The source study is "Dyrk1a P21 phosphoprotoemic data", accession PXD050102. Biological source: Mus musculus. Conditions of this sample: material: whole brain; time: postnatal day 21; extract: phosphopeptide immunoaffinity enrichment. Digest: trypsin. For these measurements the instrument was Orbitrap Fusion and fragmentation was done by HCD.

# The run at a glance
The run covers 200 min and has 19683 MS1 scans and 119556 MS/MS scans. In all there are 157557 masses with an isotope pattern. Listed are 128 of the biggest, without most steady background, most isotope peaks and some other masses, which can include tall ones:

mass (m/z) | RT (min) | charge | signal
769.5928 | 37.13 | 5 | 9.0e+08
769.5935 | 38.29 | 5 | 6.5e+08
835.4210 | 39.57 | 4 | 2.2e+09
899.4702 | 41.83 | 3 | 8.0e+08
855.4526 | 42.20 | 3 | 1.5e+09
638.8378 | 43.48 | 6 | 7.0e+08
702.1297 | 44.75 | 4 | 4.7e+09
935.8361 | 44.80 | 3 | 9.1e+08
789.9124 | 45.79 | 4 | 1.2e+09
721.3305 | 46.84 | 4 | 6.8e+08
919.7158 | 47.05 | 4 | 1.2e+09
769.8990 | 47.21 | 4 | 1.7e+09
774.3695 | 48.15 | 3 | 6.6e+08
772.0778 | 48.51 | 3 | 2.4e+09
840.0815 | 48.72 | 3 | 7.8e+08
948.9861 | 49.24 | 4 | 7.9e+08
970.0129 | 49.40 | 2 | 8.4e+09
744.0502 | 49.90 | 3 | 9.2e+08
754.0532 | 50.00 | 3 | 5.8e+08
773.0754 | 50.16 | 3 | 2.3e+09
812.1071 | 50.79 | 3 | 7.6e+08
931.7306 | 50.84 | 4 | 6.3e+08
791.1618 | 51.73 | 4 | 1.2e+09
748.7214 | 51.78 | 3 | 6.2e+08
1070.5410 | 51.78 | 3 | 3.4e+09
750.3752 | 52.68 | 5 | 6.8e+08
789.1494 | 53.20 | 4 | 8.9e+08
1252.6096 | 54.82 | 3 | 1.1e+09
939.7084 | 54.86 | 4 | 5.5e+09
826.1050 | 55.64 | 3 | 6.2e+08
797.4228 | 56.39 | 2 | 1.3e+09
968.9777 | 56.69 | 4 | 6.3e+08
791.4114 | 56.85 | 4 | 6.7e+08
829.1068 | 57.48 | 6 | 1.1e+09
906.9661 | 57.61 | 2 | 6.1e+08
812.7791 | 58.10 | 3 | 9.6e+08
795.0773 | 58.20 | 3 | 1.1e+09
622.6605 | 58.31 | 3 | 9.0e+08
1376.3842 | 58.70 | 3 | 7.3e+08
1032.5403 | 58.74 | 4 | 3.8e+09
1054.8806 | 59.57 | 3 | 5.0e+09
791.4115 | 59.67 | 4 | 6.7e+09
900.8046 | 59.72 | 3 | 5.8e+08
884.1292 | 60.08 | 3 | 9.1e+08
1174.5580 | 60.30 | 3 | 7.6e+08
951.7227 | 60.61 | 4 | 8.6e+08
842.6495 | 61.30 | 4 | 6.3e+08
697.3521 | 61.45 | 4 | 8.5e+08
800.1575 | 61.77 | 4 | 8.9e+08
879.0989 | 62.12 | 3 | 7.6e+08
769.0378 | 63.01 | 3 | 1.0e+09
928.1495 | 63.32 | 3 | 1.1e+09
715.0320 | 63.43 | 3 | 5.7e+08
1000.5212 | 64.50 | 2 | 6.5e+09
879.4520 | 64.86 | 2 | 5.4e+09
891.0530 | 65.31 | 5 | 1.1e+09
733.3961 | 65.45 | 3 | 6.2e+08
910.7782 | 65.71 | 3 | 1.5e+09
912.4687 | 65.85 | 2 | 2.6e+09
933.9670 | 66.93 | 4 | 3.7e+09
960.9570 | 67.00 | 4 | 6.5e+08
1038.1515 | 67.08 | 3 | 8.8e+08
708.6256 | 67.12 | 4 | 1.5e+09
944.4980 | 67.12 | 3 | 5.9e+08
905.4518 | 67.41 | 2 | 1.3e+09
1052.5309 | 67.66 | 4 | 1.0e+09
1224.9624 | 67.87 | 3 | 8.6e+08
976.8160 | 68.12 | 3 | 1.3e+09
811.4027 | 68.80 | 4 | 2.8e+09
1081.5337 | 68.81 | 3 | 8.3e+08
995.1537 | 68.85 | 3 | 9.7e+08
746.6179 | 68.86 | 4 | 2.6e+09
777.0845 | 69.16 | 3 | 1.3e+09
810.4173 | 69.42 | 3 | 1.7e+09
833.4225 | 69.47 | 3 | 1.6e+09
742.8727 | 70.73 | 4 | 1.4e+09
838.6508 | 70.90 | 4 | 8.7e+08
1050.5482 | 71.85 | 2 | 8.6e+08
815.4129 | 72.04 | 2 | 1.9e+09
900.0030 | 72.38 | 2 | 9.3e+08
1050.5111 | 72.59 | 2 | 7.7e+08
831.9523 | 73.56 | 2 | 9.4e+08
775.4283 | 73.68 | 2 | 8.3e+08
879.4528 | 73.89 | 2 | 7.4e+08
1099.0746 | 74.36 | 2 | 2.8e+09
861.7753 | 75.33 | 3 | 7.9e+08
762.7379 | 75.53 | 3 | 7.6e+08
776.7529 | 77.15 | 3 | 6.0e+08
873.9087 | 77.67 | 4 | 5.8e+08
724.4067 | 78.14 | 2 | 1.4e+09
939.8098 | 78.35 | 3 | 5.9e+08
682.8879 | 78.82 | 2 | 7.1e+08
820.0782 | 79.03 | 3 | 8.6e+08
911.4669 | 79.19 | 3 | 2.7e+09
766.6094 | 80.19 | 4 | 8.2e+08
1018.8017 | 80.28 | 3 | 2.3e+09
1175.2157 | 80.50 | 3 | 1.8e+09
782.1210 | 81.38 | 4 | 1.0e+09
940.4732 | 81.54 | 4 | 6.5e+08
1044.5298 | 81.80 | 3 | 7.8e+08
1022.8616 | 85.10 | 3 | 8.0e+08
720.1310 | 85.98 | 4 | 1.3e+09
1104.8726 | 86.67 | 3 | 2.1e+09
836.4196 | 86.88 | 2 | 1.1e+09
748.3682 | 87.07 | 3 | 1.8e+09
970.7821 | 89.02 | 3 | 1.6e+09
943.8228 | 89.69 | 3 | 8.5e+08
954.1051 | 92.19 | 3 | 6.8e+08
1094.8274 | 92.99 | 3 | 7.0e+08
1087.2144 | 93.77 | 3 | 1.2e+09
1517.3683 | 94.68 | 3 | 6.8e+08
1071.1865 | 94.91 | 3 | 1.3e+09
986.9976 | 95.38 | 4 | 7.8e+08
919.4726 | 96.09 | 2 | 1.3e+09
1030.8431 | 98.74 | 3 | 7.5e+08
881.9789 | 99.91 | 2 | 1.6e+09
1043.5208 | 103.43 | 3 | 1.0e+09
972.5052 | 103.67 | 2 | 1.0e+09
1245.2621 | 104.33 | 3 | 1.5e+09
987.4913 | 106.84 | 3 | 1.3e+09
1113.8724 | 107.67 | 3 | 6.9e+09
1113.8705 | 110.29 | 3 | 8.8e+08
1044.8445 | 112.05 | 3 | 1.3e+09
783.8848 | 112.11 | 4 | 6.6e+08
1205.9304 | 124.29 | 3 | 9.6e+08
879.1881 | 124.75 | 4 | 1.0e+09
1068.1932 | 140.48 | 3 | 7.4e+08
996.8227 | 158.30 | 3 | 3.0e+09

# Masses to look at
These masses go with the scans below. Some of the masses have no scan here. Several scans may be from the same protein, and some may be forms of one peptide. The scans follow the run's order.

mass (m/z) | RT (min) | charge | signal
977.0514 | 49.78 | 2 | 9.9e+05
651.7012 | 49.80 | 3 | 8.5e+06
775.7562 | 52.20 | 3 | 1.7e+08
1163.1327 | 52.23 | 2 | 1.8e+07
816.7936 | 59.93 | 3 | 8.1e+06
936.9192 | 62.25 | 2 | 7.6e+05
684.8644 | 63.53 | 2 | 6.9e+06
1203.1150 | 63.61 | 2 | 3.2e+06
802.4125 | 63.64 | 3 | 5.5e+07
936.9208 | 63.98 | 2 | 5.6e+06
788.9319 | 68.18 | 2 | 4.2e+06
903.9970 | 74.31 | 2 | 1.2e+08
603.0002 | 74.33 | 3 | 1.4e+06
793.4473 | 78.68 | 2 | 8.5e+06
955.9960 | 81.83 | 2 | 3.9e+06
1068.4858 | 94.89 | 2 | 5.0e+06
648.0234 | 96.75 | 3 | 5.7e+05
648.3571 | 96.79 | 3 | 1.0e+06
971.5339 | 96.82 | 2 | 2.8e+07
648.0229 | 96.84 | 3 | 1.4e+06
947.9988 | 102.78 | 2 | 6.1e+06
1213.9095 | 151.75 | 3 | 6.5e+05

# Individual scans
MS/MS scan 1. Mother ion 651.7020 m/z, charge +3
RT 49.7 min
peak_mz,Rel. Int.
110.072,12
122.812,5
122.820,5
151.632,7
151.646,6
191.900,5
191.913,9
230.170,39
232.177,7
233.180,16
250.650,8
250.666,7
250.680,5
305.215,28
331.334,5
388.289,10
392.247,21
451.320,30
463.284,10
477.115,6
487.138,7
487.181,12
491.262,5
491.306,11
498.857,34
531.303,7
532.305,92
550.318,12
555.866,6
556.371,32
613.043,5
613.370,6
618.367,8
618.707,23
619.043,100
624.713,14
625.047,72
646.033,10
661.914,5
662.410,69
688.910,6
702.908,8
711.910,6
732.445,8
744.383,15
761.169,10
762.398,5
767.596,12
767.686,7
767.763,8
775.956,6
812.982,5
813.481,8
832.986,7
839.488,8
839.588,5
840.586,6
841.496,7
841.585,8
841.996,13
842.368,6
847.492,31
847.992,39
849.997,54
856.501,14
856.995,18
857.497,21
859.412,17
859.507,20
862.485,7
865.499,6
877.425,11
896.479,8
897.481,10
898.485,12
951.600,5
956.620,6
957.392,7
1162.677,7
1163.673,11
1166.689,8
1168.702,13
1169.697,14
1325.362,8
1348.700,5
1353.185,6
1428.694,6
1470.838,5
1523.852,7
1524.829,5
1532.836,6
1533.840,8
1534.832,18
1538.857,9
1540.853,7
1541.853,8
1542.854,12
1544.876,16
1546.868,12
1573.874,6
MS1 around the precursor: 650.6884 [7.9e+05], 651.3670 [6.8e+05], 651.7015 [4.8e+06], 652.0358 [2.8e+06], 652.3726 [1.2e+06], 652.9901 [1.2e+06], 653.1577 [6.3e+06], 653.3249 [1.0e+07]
Fragment matches: 451.320 -> y1, 498.857 -> y3^2, 556.371 -> y4^2, 662.410 -> y6^2, 392.247 -> b1, 463.284 -> b2, 842.368 -> b5, 957.392 -> b6, 732.445 -> y8-H3PO4^2, 532.305 -> b3-H3PO4, 744.383 -> b5-H3PO4, 859.412 -> b6-H3PO4, 702.908 -> b8-H3PO4^2, 619.043 -> prec-H3PO4^3, 305.215 -> cleaved tag
ID: (tmtpro)-SAS(ph)PDDIK(tmtpro)K(tmtpro)
Posterior probability: 0.99
Alternative assignments: -
From: DnaJ homolog subfamily B member 2 (Dnajb2, Q9QYI5)

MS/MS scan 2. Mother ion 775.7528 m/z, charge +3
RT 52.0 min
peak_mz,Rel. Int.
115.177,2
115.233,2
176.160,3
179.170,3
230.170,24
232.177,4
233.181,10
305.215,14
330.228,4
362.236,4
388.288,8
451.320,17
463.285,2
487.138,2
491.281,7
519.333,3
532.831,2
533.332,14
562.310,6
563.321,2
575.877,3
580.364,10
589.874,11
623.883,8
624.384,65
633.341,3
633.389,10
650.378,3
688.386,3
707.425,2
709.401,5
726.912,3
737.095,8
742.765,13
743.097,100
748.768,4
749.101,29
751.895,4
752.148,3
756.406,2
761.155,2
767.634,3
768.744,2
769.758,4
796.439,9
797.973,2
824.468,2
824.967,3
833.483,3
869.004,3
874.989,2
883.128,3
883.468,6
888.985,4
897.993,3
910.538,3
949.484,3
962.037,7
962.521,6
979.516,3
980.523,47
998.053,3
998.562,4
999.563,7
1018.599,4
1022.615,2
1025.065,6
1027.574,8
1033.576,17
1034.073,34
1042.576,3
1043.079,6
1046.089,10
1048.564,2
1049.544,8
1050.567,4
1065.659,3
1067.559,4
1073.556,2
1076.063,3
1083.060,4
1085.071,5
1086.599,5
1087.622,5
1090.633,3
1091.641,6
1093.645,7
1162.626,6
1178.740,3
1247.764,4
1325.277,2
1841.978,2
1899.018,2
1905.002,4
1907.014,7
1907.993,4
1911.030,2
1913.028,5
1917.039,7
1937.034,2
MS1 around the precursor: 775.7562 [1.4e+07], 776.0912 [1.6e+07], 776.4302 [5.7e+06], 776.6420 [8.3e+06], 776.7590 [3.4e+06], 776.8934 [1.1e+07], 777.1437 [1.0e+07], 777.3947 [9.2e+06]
Fragment matches: 451.320 -> y1, 580.364 -> y2, 709.401 -> y3, 796.439 -> y4, 883.468 -> y5, 980.523 -> y6, 362.236 -> b1, 491.281 -> b2, 562.310 -> b3, 1065.659 -> b5, 533.332 -> b5^2, 1178.740 -> b6, 589.874 -> b6^2, 962.521 -> y6-H2O, 1049.544 -> y7-H3PO4, 1162.626 -> y8-H3PO4, 797.973 -> y9-H3PO4^2, 833.483 -> y10-H3PO4^2, 869.004 -> y11-H3PO4^2, 1247.764 -> b7-H3PO4, 624.384 -> b7-H3PO4^2, 756.406 -> b9-H2O^2, 824.468 -> b11-H3PO4^2, 888.985 -> b12-H3PO4^2, 463.285 -> a2, 743.097 -> prec-H3PO4^3, 769.758 -> prec-H2O^3, 305.215 -> cleaved tag, 824.967 -> b11-H3PO4^2 13C
ID: (tmtpro)-GEAAK(tmtpro)LS(ph)PSSEEK(tmtpro)
Posterior probability: 0.99
Alternative assignments: -
From: DnaJ homolog subfamily B member 2 (Dnajb2, Q9QYI5)

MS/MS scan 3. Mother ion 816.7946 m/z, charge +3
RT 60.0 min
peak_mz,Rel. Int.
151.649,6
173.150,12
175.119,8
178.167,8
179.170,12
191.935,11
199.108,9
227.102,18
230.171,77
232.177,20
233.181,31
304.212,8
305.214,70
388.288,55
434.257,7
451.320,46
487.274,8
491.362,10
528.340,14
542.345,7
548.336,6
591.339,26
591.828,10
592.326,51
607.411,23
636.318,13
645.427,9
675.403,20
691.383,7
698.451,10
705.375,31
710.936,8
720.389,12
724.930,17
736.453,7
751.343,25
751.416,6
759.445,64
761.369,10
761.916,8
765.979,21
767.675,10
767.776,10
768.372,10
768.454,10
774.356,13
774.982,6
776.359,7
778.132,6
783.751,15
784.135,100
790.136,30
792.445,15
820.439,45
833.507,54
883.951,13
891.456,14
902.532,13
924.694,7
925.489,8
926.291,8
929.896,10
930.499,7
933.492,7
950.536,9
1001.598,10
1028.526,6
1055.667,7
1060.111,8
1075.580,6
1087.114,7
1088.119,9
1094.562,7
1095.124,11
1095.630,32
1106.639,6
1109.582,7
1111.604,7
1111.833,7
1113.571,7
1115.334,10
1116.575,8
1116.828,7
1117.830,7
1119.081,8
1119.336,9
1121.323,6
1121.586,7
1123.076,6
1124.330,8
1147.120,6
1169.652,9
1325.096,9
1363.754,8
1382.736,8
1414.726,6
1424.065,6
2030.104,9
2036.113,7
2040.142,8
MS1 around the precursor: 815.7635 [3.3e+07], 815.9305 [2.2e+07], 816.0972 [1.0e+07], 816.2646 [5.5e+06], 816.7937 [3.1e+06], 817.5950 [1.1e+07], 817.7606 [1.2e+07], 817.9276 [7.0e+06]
Fragment matches: 451.320 -> y1, 607.411 -> y3, 304.212 -> y3^2, 736.453 -> y4, 833.507 -> y5, 820.439 -> b4, 675.403 -> b6^2, 724.930 -> b7^2, 902.532 -> y6-H3PO4, 1001.598 -> y7-H3PO4, 765.979 -> y9-H3PO4^2, 759.445 -> b8-H3PO4^2, 950.536 -> b12-H3PO4^2, 792.445 -> a4, 784.135 -> prec-H3PO4^3, 305.214 -> cleaved tag
ID: (ac)-SEEK(tmtpro)PK(tmtpro)VS(ph)PEGVK(tmtpro)
Posterior probability: 0.99
Alternative assignments: -
From: Small ubiquitin-related modifier (Sumo3, G3UZA7)

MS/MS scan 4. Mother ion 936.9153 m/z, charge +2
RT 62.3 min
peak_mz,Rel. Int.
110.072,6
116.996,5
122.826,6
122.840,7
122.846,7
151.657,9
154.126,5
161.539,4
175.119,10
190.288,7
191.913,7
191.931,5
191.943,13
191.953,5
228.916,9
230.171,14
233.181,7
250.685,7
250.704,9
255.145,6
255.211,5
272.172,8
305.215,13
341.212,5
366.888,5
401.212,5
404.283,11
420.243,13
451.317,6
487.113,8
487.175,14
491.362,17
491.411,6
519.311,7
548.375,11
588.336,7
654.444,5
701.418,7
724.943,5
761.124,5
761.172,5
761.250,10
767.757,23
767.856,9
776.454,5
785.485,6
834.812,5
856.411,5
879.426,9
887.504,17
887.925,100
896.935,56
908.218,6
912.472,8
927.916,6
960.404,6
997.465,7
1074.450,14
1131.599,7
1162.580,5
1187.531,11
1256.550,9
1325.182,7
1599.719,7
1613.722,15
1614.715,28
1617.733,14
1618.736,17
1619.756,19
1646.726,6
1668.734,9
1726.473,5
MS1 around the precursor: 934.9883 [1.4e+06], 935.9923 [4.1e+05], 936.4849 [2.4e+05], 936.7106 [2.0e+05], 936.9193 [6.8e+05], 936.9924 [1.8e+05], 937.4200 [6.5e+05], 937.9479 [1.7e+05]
Fragment matches: 175.119 -> y1, 272.172 -> y2, 960.404 -> y8, 1074.450 -> y10, 1187.531 -> y11, 404.283 -> b1, 519.311 -> b2, 856.411 -> b5, 255.145 -> y2-NH3, 1256.550 -> y12-H3PO4, 588.336 -> b3-H3PO4, 701.418 -> b4-H3PO4, 887.925 -> prec-H3PO4^2, 927.916 -> prec-H2O^2, 305.215 -> cleaved tag
ID: (tmtpro)-VDS(ph)LGGPC(cam)C(cam)SPSPR
Posterior probability: 0.99
Alternative assignments: -
From: Isoform 2 of 1-phosphatidylinositol 4,5-bisphosphate phosphodiesterase eta-2 (Plch2, A2AP18-2) (or a close relative)

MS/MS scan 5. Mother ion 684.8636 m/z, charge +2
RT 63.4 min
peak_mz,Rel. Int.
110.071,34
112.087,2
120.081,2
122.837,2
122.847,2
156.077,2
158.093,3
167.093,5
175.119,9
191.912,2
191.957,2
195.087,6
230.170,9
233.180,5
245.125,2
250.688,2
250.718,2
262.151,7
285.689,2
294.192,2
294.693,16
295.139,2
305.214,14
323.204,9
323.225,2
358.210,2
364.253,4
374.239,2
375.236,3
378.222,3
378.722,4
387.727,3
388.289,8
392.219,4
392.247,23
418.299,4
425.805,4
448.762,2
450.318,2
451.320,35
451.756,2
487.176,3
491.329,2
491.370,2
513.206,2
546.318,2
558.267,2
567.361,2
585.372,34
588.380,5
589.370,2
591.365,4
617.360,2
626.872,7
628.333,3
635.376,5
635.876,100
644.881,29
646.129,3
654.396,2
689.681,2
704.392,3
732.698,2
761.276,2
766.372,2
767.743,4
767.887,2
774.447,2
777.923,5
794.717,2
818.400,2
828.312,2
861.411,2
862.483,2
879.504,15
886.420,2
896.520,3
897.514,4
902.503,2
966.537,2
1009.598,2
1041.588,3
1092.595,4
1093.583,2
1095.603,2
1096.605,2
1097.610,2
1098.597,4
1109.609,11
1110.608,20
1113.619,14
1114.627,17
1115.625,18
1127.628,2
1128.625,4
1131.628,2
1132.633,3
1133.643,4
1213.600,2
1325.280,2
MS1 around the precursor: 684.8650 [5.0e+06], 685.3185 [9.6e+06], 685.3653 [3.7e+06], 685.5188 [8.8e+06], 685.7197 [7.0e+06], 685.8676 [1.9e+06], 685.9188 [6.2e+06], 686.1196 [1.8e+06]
Fragment matches: 175.119 -> y1, 262.151 -> y2, 375.236 -> y3, 585.372 -> y5, 392.247 -> b1, 546.318 -> b3, 617.360 -> b4, 158.093 -> y1-NH3, 245.125 -> y2-NH3, 358.210 -> y3-NH3, 567.361 -> y5-H2O, 654.396 -> y6-H3PO4, 879.504 -> y9-H3PO4, 896.520 -> b7-H3PO4, 1009.598 -> b8-H3PO4, 364.253 -> a1, 635.876 -> prec-H3PO4^2, 112.087 -> imm. R-NH3, 305.214 -> cleaved tag
ID: (tmtpro)-SPGAS(ph)PLLSR
Posterior probability: 0.99
Alternative assignments: -
From: La-related protein 6 (Larp6, Q8BN59)

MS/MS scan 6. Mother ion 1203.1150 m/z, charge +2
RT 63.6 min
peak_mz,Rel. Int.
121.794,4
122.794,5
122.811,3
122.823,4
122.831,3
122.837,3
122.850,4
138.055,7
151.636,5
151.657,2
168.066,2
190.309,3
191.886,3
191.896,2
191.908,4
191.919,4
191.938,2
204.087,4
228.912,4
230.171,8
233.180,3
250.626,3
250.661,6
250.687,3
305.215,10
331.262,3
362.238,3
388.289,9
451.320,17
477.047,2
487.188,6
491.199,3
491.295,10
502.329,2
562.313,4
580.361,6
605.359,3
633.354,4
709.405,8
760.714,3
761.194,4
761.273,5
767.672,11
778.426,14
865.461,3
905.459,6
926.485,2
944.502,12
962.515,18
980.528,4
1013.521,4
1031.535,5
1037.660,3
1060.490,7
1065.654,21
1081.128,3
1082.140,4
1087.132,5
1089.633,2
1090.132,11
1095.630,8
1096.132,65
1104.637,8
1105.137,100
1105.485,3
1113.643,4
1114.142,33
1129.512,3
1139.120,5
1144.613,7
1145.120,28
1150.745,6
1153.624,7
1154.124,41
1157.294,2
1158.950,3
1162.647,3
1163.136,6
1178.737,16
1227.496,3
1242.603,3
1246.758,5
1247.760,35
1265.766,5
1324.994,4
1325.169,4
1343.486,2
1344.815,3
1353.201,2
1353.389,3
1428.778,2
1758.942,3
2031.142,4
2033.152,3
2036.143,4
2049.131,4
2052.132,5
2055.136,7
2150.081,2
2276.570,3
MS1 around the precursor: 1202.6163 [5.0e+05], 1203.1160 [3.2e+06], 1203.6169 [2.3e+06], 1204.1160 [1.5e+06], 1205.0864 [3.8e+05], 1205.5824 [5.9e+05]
Compared with scan 2, the neutral mass is about 79.98 Da heavier. Recurring here: that scan's b1, b3, b5, b6, y1, y2 and y3. Shifted by that mass: that scan's y6 to 1060.490.
Fragment matches: 451.320 -> y1, 580.361 -> y2, 709.405 -> y3, 1060.490 -> y6, 1227.496 -> y7, 362.238 -> b1, 562.313 -> b3, 633.354 -> b4, 1065.654 -> b5, 1178.737 -> b6, 778.426 -> y4-H3PO4, 865.461 -> y5-H3PO4, 962.515 -> y6-H3PO4, 1129.512 -> y7-H3PO4, 1242.603 -> y8-H3PO4, 1247.760 -> b7-H3PO4, 1344.815 -> b8-H3PO4, 605.359 -> a4, 1037.660 -> a5, 1150.745 -> a6, 1154.124 -> prec-H3PO4^2, 305.215 -> cleaved tag
ID: (tmtpro)-GEAAK(tmtpro)LS(ph)PSS(ph)EEK(tmtpro)
Posterior probability: 0.90
Alternative assignments: (tmtpro)-GEAAK(tmtpro)LS(ph)PS(ph)SEEK(tmtpro), 0.10
Same sequence; the site is what is uncertain.
From: DnaJ homolog subfamily B member 2 (Dnajb2, Q9QYI5)

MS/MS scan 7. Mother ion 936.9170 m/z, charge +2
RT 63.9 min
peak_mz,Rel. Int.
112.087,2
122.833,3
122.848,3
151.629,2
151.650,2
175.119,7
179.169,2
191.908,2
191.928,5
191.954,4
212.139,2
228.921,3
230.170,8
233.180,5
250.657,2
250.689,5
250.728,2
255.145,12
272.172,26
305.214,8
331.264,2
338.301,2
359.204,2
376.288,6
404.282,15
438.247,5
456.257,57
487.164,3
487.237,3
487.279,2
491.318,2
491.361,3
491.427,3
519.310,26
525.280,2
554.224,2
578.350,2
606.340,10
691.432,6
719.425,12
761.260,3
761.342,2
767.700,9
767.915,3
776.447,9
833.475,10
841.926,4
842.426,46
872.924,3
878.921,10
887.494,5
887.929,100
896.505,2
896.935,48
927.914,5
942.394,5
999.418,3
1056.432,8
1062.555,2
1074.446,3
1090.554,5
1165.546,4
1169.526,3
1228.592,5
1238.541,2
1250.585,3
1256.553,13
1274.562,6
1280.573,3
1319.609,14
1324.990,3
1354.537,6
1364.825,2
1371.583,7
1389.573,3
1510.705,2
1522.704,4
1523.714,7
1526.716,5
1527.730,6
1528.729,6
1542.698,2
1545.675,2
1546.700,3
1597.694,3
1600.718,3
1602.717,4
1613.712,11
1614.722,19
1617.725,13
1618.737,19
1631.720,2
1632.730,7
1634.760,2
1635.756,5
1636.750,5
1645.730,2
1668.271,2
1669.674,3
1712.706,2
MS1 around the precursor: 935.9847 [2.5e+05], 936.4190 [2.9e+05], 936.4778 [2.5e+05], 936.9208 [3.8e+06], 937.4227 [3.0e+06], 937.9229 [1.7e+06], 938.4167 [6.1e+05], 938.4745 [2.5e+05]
The same precursor as scan 4, but 2 min later. A modification may sit on another residue here, which would move the fragments between the two sites. The peaks in common include that scan's b1, b2, y1 and y2.
Fragment matches: 175.119 -> y1, 272.172 -> y2, 359.204 -> y3, 456.257 -> y4, 1354.537 -> y12, 404.282 -> b1, 519.310 -> b2, 606.340 -> b3, 719.425 -> b4, 776.447 -> b5, 833.475 -> b6, 1090.554 -> b8, 1250.585 -> b9, 255.145 -> y2-NH3, 438.247 -> y4-H2O, 525.280 -> y5-H3PO4, 942.394 -> y8-H3PO4, 999.418 -> y9-H3PO4, 1056.432 -> y10-H3PO4, 1169.526 -> y11-H3PO4, 1256.553 -> y12-H3PO4, 1371.583 -> y13-H3PO4, 1319.609 -> b10-H3PO4, 376.288 -> a1, 491.318 -> a2, 578.350 -> a3, 691.432 -> a4, 1062.555 -> a8, 887.929 -> prec-H3PO4^2, 927.914 -> prec-H2O^2, 112.087 -> imm. R-NH3, 305.214 -> cleaved tag
ID: (tmtpro)-VDSLGGPC(cam)C(cam)S(ph)PSPR
Posterior probability: 0.99
Alternative assignments: -
From: Isoform 2 of 1-phosphatidylinositol 4,5-bisphosphate phosphodiesterase eta-2 (Plch2, A2AP18-2) (or a close relative)

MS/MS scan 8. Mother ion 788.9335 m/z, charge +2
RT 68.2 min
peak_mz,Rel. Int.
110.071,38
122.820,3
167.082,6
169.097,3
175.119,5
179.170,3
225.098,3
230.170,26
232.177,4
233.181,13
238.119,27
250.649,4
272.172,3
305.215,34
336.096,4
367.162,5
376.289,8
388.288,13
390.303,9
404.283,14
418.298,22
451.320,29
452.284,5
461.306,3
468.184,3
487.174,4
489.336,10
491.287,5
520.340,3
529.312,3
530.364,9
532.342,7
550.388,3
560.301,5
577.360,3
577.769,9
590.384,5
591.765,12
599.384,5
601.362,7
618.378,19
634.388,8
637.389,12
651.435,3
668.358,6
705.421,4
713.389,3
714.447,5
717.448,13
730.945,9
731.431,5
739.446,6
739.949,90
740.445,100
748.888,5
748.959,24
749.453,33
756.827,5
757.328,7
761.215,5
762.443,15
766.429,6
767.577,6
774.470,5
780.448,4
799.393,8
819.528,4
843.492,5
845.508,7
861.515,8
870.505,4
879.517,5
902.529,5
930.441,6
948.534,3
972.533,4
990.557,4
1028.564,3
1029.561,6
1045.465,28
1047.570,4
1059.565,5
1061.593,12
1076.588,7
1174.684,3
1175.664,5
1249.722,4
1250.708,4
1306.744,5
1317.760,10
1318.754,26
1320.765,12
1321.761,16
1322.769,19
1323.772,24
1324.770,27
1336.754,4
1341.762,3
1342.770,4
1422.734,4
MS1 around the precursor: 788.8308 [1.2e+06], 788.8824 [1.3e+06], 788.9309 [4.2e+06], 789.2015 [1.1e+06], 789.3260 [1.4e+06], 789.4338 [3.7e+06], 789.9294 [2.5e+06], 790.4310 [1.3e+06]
Fragment matches: 451.320 -> y1, 418.298 -> b1, 489.336 -> b2, 618.378 -> b3, 717.448 -> b4, 774.470 -> b5, 845.508 -> b6, 902.529 -> b7, 520.340 -> y2-H3PO4, 577.360 -> y3-H3PO4, 634.388 -> y4-H3PO4, 705.421 -> y5-H3PO4, 762.443 -> y6-H3PO4, 861.515 -> y7-H3PO4, 990.557 -> y8-H3PO4, 1061.593 -> y9-H3PO4, 1028.564 -> b9-H3PO4, 390.303 -> a1, 590.384 -> a3, 739.949 -> prec-H3PO4^2, 305.215 -> cleaved tag, 740.445 -> prec-H3PO4^2 13C
ID: (tmtpro)-IAEVGAGGS(ph)K(tmtpro)
Posterior probability: 0.99
Alternative assignments: -
From: Transcriptional regulator protein Pur-beta (Purb, O35295)

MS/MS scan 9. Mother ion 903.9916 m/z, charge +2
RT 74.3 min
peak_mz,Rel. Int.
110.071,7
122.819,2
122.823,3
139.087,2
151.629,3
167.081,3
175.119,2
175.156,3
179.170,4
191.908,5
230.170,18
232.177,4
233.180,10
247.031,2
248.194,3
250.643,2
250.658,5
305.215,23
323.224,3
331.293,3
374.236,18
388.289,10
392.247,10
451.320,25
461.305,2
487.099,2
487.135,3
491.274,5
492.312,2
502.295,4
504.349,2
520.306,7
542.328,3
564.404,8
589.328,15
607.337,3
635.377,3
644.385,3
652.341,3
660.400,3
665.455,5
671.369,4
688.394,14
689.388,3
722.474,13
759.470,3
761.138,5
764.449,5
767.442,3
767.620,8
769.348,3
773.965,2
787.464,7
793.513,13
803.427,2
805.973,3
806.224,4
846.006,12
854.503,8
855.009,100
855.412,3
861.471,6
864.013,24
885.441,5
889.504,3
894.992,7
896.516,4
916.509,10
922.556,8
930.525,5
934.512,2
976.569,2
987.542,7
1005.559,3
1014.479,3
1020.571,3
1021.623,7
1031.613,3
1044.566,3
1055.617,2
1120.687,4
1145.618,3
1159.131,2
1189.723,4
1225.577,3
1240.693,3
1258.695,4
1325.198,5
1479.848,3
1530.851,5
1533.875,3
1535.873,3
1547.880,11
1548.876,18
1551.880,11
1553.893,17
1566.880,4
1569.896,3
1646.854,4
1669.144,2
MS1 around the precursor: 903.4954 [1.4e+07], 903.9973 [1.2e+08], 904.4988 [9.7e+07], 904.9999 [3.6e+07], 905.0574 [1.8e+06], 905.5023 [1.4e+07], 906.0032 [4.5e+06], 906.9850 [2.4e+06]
Fragment matches: 451.320 -> y1, 564.404 -> y2, 665.455 -> y3, 722.474 -> y4, 793.513 -> y5, 922.556 -> y6, 1021.623 -> y7, 1120.687 -> y8, 392.247 -> b1, 520.306 -> b2, 885.441 -> b5, 1014.479 -> b6, 1189.723 -> y9-H3PO4, 502.295 -> b2-H2O, 589.328 -> b3-H3PO4, 688.394 -> b4-H3PO4, 769.348 -> b4-NH3, 787.464 -> b5-H3PO4, 916.509 -> b6-H3PO4, 987.542 -> b7-H3PO4, 1044.566 -> b8-H3PO4, 1145.618 -> b9-H3PO4, 1225.577 -> b9-H2O, 1258.695 -> b10-H3PO4, 492.312 -> a2, 855.009 -> prec-H3PO4^2, 894.992 -> prec-H2O^2, 305.215 -> cleaved tag
ID: (tmtpro)-SQS(ph)VVEAGTLK(tmtpro)
Posterior probability: 0.99
Alternative assignments: -
From: Clavesin-1 (Clvs1, Q9D4C9)

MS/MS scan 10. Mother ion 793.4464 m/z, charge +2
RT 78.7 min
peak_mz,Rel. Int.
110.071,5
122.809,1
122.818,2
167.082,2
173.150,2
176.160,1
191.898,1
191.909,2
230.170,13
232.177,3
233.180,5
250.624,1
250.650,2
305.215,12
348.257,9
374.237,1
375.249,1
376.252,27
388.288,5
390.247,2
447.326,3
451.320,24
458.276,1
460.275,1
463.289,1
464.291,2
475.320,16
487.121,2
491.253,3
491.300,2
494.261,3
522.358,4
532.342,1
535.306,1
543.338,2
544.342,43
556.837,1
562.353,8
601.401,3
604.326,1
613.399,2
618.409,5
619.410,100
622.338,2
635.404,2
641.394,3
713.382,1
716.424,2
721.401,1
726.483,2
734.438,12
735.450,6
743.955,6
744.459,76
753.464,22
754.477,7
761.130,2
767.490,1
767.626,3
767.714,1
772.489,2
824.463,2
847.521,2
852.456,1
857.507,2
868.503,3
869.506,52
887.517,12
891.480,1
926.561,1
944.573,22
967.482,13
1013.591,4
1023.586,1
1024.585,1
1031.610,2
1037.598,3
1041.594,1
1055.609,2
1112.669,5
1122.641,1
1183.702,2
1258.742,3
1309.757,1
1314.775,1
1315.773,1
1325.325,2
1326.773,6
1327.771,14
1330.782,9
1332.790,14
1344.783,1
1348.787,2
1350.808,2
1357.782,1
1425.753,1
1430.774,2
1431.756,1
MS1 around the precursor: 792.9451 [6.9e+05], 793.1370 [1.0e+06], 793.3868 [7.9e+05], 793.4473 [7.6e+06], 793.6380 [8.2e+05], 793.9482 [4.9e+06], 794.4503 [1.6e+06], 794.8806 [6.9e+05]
Fragment matches: 451.320 -> y1, 522.358 -> y2, 619.410 -> y3, 734.438 -> y4, 847.521 -> y5, 944.573 -> y6, 376.252 -> b1, 475.320 -> b2, 852.456 -> b5, 967.482 -> b6, 601.401 -> y3-H2O, 716.424 -> y4-H2O, 926.561 -> y6-H2O, 1013.591 -> y7-H3PO4, 1112.669 -> y8-H3PO4, 556.837 -> y8-H3PO4^2, 544.342 -> b3-H3PO4, 641.394 -> b4-H3PO4, 754.477 -> b5-H3PO4, 869.506 -> b6-H3PO4, 1037.598 -> b8-H3PO4, 348.257 -> a1, 447.326 -> a2, 824.463 -> a5, 744.459 -> prec-H3PO4^2, 494.261 -> internal-PLDPA, 305.215 -> cleaved tag
ID: (tmtpro)-AVS(ph)PLDPAK(tmtpro)
Posterior probability: 0.99
Alternative assignments: -
From: AT-rich interactive domain-containing protein 5B (Arid5b, Q8BM75)

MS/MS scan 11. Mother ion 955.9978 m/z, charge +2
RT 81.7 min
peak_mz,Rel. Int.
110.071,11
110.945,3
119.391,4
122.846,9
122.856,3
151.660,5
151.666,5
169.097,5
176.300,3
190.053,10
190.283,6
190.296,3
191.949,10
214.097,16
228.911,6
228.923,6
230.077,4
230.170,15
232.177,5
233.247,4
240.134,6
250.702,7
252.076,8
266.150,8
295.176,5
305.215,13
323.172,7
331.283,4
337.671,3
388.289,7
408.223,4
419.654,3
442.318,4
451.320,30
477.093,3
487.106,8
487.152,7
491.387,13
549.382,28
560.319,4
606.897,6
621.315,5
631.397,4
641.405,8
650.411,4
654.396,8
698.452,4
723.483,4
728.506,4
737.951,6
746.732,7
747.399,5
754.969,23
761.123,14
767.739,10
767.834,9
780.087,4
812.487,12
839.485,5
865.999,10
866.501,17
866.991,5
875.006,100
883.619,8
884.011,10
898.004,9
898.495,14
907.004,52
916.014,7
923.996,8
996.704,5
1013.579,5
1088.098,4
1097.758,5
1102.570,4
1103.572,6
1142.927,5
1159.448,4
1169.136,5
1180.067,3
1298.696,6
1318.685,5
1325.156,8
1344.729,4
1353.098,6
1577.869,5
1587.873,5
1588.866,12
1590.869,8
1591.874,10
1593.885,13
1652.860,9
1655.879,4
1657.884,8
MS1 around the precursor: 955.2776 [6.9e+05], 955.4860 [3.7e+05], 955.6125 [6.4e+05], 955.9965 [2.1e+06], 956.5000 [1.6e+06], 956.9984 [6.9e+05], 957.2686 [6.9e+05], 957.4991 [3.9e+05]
Fragment matches: 451.320 -> y1, 883.619 -> y2, 996.704 -> y3, 1097.758 -> y4, 606.897 -> y5^2, 190.053 -> b1, 641.405 -> y6-H3PO4^2, 1588.866 -> y8-H2O, 754.969 -> y8-H3PO4^2, 812.487 -> y9-H3PO4^2, 907.004 -> prec-H3PO4^2, 923.996 -> prec-CH4SO^2, 305.215 -> cleaved tag
ID: (ac)-M(ox)DNLS(ph)DTLK(tmtpro)K(tmtpro)
Posterior probability: 0.99
Alternative assignments: -
From: Rap1 GTPase-GDP dissociation stimulator 1 (Rap1gds1, E9Q912)

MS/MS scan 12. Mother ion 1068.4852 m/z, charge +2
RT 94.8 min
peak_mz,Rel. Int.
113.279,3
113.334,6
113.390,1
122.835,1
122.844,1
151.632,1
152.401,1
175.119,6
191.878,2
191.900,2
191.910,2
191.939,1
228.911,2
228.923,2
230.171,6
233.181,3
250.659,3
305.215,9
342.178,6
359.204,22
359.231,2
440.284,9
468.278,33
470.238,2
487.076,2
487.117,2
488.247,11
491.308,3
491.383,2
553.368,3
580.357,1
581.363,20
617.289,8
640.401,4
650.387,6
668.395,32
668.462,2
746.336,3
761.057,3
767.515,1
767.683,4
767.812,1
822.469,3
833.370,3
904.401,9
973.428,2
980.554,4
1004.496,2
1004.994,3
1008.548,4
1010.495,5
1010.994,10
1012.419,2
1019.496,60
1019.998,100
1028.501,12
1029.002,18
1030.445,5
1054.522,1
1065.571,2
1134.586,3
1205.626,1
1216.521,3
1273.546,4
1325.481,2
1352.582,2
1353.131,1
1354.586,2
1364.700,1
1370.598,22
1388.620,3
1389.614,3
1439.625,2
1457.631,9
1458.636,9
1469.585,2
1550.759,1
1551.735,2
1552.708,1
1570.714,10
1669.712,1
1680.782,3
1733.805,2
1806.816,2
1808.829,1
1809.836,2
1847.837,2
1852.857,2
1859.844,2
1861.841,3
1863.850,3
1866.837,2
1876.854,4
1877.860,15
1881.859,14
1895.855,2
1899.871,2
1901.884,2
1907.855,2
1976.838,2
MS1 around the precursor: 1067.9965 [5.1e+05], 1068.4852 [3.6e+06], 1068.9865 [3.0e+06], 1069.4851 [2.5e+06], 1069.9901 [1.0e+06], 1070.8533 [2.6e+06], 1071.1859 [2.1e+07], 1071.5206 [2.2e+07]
Fragment matches: 175.119 -> y1, 359.204 -> y3, 488.247 -> y4, 617.289 -> y5, 746.336 -> y6, 833.370 -> y7, 904.401 -> y8, 468.278 -> b1, 581.363 -> b2, 668.395 -> b3, 822.469 -> b5, 1008.548 -> b6, 1065.571 -> b7, 342.178 -> y3-NH3, 470.238 -> y4-H2O, 973.428 -> y9-H3PO4, 1030.445 -> y10-H3PO4, 1216.521 -> y11-H3PO4, 1273.546 -> y12-H3PO4, 1370.598 -> y13-H3PO4, 1457.631 -> y14-H3PO4, 1570.714 -> y15-H3PO4, 650.387 -> b3-H2O, 1134.586 -> b8-H3PO4, 1205.626 -> b9-H3PO4, 1550.759 -> b12-H3PO4, 440.284 -> a1, 553.368 -> a2, 640.401 -> a3, 980.554 -> a6, 1019.496 -> prec-H3PO4^2, 305.215 -> cleaved tag, 1019.998 -> prec-H3PO4^2 13C, 1458.636 -> y14-H3PO4 13C
ID: (tmtpro)-YLSPGWGS(ph)ASEEEPSR
Posterior probability: 0.99
Alternative assignments: -
From: La-related protein 6 (Larp6, Q8BN59)

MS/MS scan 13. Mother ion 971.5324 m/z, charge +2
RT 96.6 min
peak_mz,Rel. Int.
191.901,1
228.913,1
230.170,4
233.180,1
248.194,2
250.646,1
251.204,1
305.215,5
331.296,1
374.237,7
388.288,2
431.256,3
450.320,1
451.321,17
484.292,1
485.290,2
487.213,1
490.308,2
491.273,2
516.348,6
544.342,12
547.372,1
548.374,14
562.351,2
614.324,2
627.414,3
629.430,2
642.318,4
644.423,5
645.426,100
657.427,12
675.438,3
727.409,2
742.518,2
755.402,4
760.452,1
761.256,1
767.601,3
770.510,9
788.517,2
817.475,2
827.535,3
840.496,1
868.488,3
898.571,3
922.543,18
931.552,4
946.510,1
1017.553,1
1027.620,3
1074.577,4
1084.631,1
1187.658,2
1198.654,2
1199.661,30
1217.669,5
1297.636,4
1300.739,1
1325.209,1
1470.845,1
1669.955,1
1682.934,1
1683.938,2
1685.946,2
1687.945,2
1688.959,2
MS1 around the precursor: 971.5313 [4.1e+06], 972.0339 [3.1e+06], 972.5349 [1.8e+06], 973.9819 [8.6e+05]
Fragment matches: 451.321 -> y1, 548.374 -> y2, 645.426 -> y3, 760.452 -> y4, 817.475 -> y5, 946.510 -> y6, 1017.553 -> y7, 1074.577 -> y8, 1187.658 -> y9, 1300.739 -> y10, 1470.845 -> y12, 642.318 -> b3, 755.402 -> b4, 868.488 -> b5, 1297.636 -> b10, 627.414 -> y3-H2O, 727.409 -> y12-NH3^2, 431.256 -> b2-H3PO4, 544.342 -> b3-H3PO4, 657.427 -> b4-H3PO4, 770.510 -> b5-H3PO4, 827.535 -> b6-H3PO4, 898.571 -> b7-H3PO4, 1027.620 -> b8-H3PO4, 1084.631 -> b9-H3PO4, 1199.661 -> b10-H3PO4, 614.324 -> a3, 840.496 -> a5, 922.543 -> prec-H3PO4^2, 305.215 -> cleaved tag
ID: (tmtpro)-S(ph)GIIIGAEGDPPK(tmtpro)
Posterior probability: 0.99
Alternative assignments: -
From: Sodium/calcium exchanger 2 (Slc8a2, Q8K596)

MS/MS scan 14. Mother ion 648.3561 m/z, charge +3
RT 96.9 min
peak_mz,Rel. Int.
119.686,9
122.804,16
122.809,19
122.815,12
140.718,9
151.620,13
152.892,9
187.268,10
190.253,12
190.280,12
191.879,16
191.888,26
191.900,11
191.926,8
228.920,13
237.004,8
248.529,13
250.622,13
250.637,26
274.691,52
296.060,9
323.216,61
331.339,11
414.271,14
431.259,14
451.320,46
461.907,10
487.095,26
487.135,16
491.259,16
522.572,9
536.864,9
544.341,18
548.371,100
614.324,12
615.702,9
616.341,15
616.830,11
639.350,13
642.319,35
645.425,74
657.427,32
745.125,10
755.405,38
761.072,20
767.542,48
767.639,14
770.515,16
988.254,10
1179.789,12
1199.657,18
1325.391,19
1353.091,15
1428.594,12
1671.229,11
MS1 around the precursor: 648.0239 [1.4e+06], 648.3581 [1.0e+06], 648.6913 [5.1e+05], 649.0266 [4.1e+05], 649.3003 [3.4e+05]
Fragment matches: 451.320 -> y1, 548.371 -> y2, 274.691 -> y2^2, 645.425 -> y3, 323.216 -> y3^2, 642.319 -> b3, 755.405 -> b4, 431.259 -> b2-H3PO4, 544.341 -> b3-H3PO4, 657.427 -> b4-H3PO4, 770.515 -> b5-H3PO4, 1199.657 -> b10-H3PO4, 614.324 -> a3
ID: (tmtpro)-S(ph)GIIIGAEGDPPK(tmtpro) at M+1
Posterior probability: 0.99
Alternative assignments: -
From: Sodium/calcium exchanger 2 (Slc8a2, Q8K596)

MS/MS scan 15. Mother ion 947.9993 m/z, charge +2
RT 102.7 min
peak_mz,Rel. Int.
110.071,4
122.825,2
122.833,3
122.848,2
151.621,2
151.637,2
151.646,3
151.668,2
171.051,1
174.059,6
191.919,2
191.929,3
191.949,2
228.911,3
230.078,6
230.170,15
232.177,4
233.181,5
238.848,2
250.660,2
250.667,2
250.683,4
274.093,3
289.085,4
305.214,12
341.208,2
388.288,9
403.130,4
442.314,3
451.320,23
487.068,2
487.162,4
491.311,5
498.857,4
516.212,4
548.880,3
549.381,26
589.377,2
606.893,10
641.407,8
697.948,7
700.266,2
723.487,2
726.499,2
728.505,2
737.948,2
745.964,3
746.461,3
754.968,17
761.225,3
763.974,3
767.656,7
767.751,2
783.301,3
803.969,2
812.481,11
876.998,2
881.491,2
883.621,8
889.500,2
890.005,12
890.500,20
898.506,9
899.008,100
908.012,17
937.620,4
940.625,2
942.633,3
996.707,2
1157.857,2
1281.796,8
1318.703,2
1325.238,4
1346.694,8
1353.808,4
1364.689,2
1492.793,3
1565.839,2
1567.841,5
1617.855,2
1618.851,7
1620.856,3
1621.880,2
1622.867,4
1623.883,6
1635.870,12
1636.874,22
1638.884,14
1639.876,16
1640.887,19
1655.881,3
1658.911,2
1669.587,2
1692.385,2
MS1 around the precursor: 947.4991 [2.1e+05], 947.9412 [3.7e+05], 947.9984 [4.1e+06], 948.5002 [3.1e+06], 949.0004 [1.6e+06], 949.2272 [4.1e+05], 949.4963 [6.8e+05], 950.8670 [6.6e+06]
Compared with scan 11, the neutral mass is about 16.00 Da lighter. Recurring here: that scan's y1, y2, y3 and y5^2. Shifted by that mass: that scan's b1 to 174.059.
Fragment matches: 451.320 -> y1, 883.621 -> y2, 996.707 -> y3, 606.893 -> y5^2, 174.059 -> b1, 289.085 -> b2, 403.130 -> b3, 516.212 -> b4, 1281.796 -> y6-H3PO4, 641.407 -> y6-H3PO4^2, 697.948 -> y7-H3PO4^2, 754.968 -> y8-H3PO4^2, 812.481 -> y9-H3PO4^2, 700.266 -> b6-H3PO4, 1346.694 -> b9-H3PO4, 899.008 -> prec-H3PO4^2, 305.214 -> cleaved tag
ID: (ac)-MDNLS(ph)DTLK(tmtpro)K(tmtpro)
Posterior probability: 0.99
Alternative assignments: -
From: Rap1 GTPase-GDP dissociation stimulator 1 (Rap1gds1, E9Q912)

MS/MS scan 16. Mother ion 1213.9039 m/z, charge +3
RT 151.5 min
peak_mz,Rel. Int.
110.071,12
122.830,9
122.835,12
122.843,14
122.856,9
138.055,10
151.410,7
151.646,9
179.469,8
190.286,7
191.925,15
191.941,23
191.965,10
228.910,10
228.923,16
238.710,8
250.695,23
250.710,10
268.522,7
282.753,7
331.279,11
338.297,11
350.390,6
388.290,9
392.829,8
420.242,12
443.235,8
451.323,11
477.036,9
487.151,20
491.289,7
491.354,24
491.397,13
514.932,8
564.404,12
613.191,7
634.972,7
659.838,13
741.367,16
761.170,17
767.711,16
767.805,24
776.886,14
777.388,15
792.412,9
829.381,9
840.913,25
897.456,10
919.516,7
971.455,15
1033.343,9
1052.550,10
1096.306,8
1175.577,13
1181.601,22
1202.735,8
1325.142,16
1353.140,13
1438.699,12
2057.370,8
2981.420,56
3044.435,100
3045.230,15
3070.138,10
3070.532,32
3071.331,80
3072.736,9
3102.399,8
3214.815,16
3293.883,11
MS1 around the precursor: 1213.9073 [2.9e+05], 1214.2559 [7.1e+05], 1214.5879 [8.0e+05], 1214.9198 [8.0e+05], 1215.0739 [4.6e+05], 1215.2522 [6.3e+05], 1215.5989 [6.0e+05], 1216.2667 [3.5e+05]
Fragment matches: 443.235 -> y5, 829.381 -> y9, 971.455 -> y11, 1438.699 -> y15, 420.242 -> b1, 792.412 -> b5, 1181.601 -> b8, 659.838 -> b9^2, 741.367 -> b10^2, 776.886 -> b11^2, 840.913 -> b12^2, 897.456 -> b13^2, 110.071 -> imm. H, 777.388 -> b11^2 13C
ID: (tmtpro)-DSLGDFIEHYAQLGPSS(ph)PEQLAAGAEEGGGPR
Posterior probability: 0.75
Alternative assignments: (tmtpro)-DSLGDFIEHYAQLGPS(ph)SPEQLAAGAEEGGGPR, 0.15
Same sequence; the site is what is uncertain.
From: Transcriptional regulator protein Pur-beta (Purb, O35295)

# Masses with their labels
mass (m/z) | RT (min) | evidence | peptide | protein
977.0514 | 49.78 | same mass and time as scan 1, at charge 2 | (tmtpro)-SAS(ph)PDDIK(tmtpro)K(tmtpro) | Dnajb2
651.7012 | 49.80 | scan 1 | (tmtpro)-SAS(ph)PDDIK(tmtpro)K(tmtpro) | Dnajb2
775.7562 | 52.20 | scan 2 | (tmtpro)-GEAAK(tmtpro)LS(ph)PSSEEK(tmtpro) | Dnajb2
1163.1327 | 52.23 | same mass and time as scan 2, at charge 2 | (tmtpro)-GEAAK(tmtpro)LS(ph)PSSEEK(tmtpro) | Dnajb2
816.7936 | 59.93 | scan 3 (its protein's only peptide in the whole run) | (ac)-SEEK(tmtpro)PK(tmtpro)VS(ph)PEGVK(tmtpro) | Sumo3 (rests on one peptide)
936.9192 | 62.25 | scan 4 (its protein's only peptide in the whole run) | (tmtpro)-VDS(ph)LGGPC(cam)C(cam)SPSPR | Plch2 (or a close relative) (rests on one peptide)
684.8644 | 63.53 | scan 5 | (tmtpro)-SPGAS(ph)PLLSR | Larp6
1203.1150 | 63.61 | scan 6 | (tmtpro)-GEAAK(tmtpro)LS(ph)PSS(ph)EEK(tmtpro) (site uncertain) | Dnajb2
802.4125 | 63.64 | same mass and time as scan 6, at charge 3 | (tmtpro)-GEAAK(tmtpro)LS(ph)PSS(ph)EEK(tmtpro) (site uncertain) | Dnajb2
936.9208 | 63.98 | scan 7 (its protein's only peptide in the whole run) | (tmtpro)-VDSLGGPC(cam)C(cam)S(ph)PSPR | Plch2 (or a close relative) (rests on one peptide)
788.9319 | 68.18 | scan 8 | (tmtpro)-IAEVGAGGS(ph)K(tmtpro) | Purb
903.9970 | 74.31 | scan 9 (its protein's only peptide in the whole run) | (tmtpro)-SQS(ph)VVEAGTLK(tmtpro) | Clvs1 (rests on one peptide)
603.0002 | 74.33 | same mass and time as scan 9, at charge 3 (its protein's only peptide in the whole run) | (tmtpro)-SQS(ph)VVEAGTLK(tmtpro) | Clvs1 (rests on one peptide)
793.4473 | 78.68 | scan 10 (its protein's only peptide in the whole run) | (tmtpro)-AVS(ph)PLDPAK(tmtpro) | Arid5b (rests on one peptide)
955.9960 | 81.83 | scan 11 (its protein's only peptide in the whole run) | (ac)-M(ox)DNLS(ph)DTLK(tmtpro)K(tmtpro) | Rap1gds1 (rests on one peptide)
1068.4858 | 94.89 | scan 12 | (tmtpro)-YLSPGWGS(ph)ASEEEPSR | Larp6
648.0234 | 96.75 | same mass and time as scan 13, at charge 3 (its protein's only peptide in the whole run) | (tmtpro)-S(ph)GIIIGAEGDPPK(tmtpro) | Slc8a2 (rests on one peptide)
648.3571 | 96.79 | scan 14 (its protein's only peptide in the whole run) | (tmtpro)-S(ph)GIIIGAEGDPPK(tmtpro) at M+1 | Slc8a2 (rests on one peptide)
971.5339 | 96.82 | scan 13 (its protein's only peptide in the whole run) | (tmtpro)-S(ph)GIIIGAEGDPPK(tmtpro) | Slc8a2 (rests on one peptide)
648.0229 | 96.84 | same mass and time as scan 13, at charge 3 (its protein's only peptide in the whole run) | (tmtpro)-S(ph)GIIIGAEGDPPK(tmtpro) | Slc8a2 (rests on one peptide)
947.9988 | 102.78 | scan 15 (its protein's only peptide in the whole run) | (ac)-MDNLS(ph)DTLK(tmtpro)K(tmtpro) | Rap1gds1 (rests on one peptide)
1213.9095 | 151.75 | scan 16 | (tmtpro)-DSLGDFIEHYAQLGPSS(ph)PEQLAAGAEEGGGPR (site uncertain) | Purb

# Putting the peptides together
- Scans 1, 2 and 6: 2 peptides of DnaJ homolog subfamily B member 2 (Dnajb2, Q9QYI5). These scans cover residues 13-21 and 305-317 of its 324 residues.
- Scans 5 and 12: 2 peptides of La-related protein 6 (Larp6, Q8BN59). These scans cover residues 49-64 and 447-456 of its 492 residues.
- Scans 8 and 16: 2 peptides of Transcriptional regulator protein Pur-beta (Purb, O35295). These scans cover residues 73-82 and 97-128 of its 324 residues.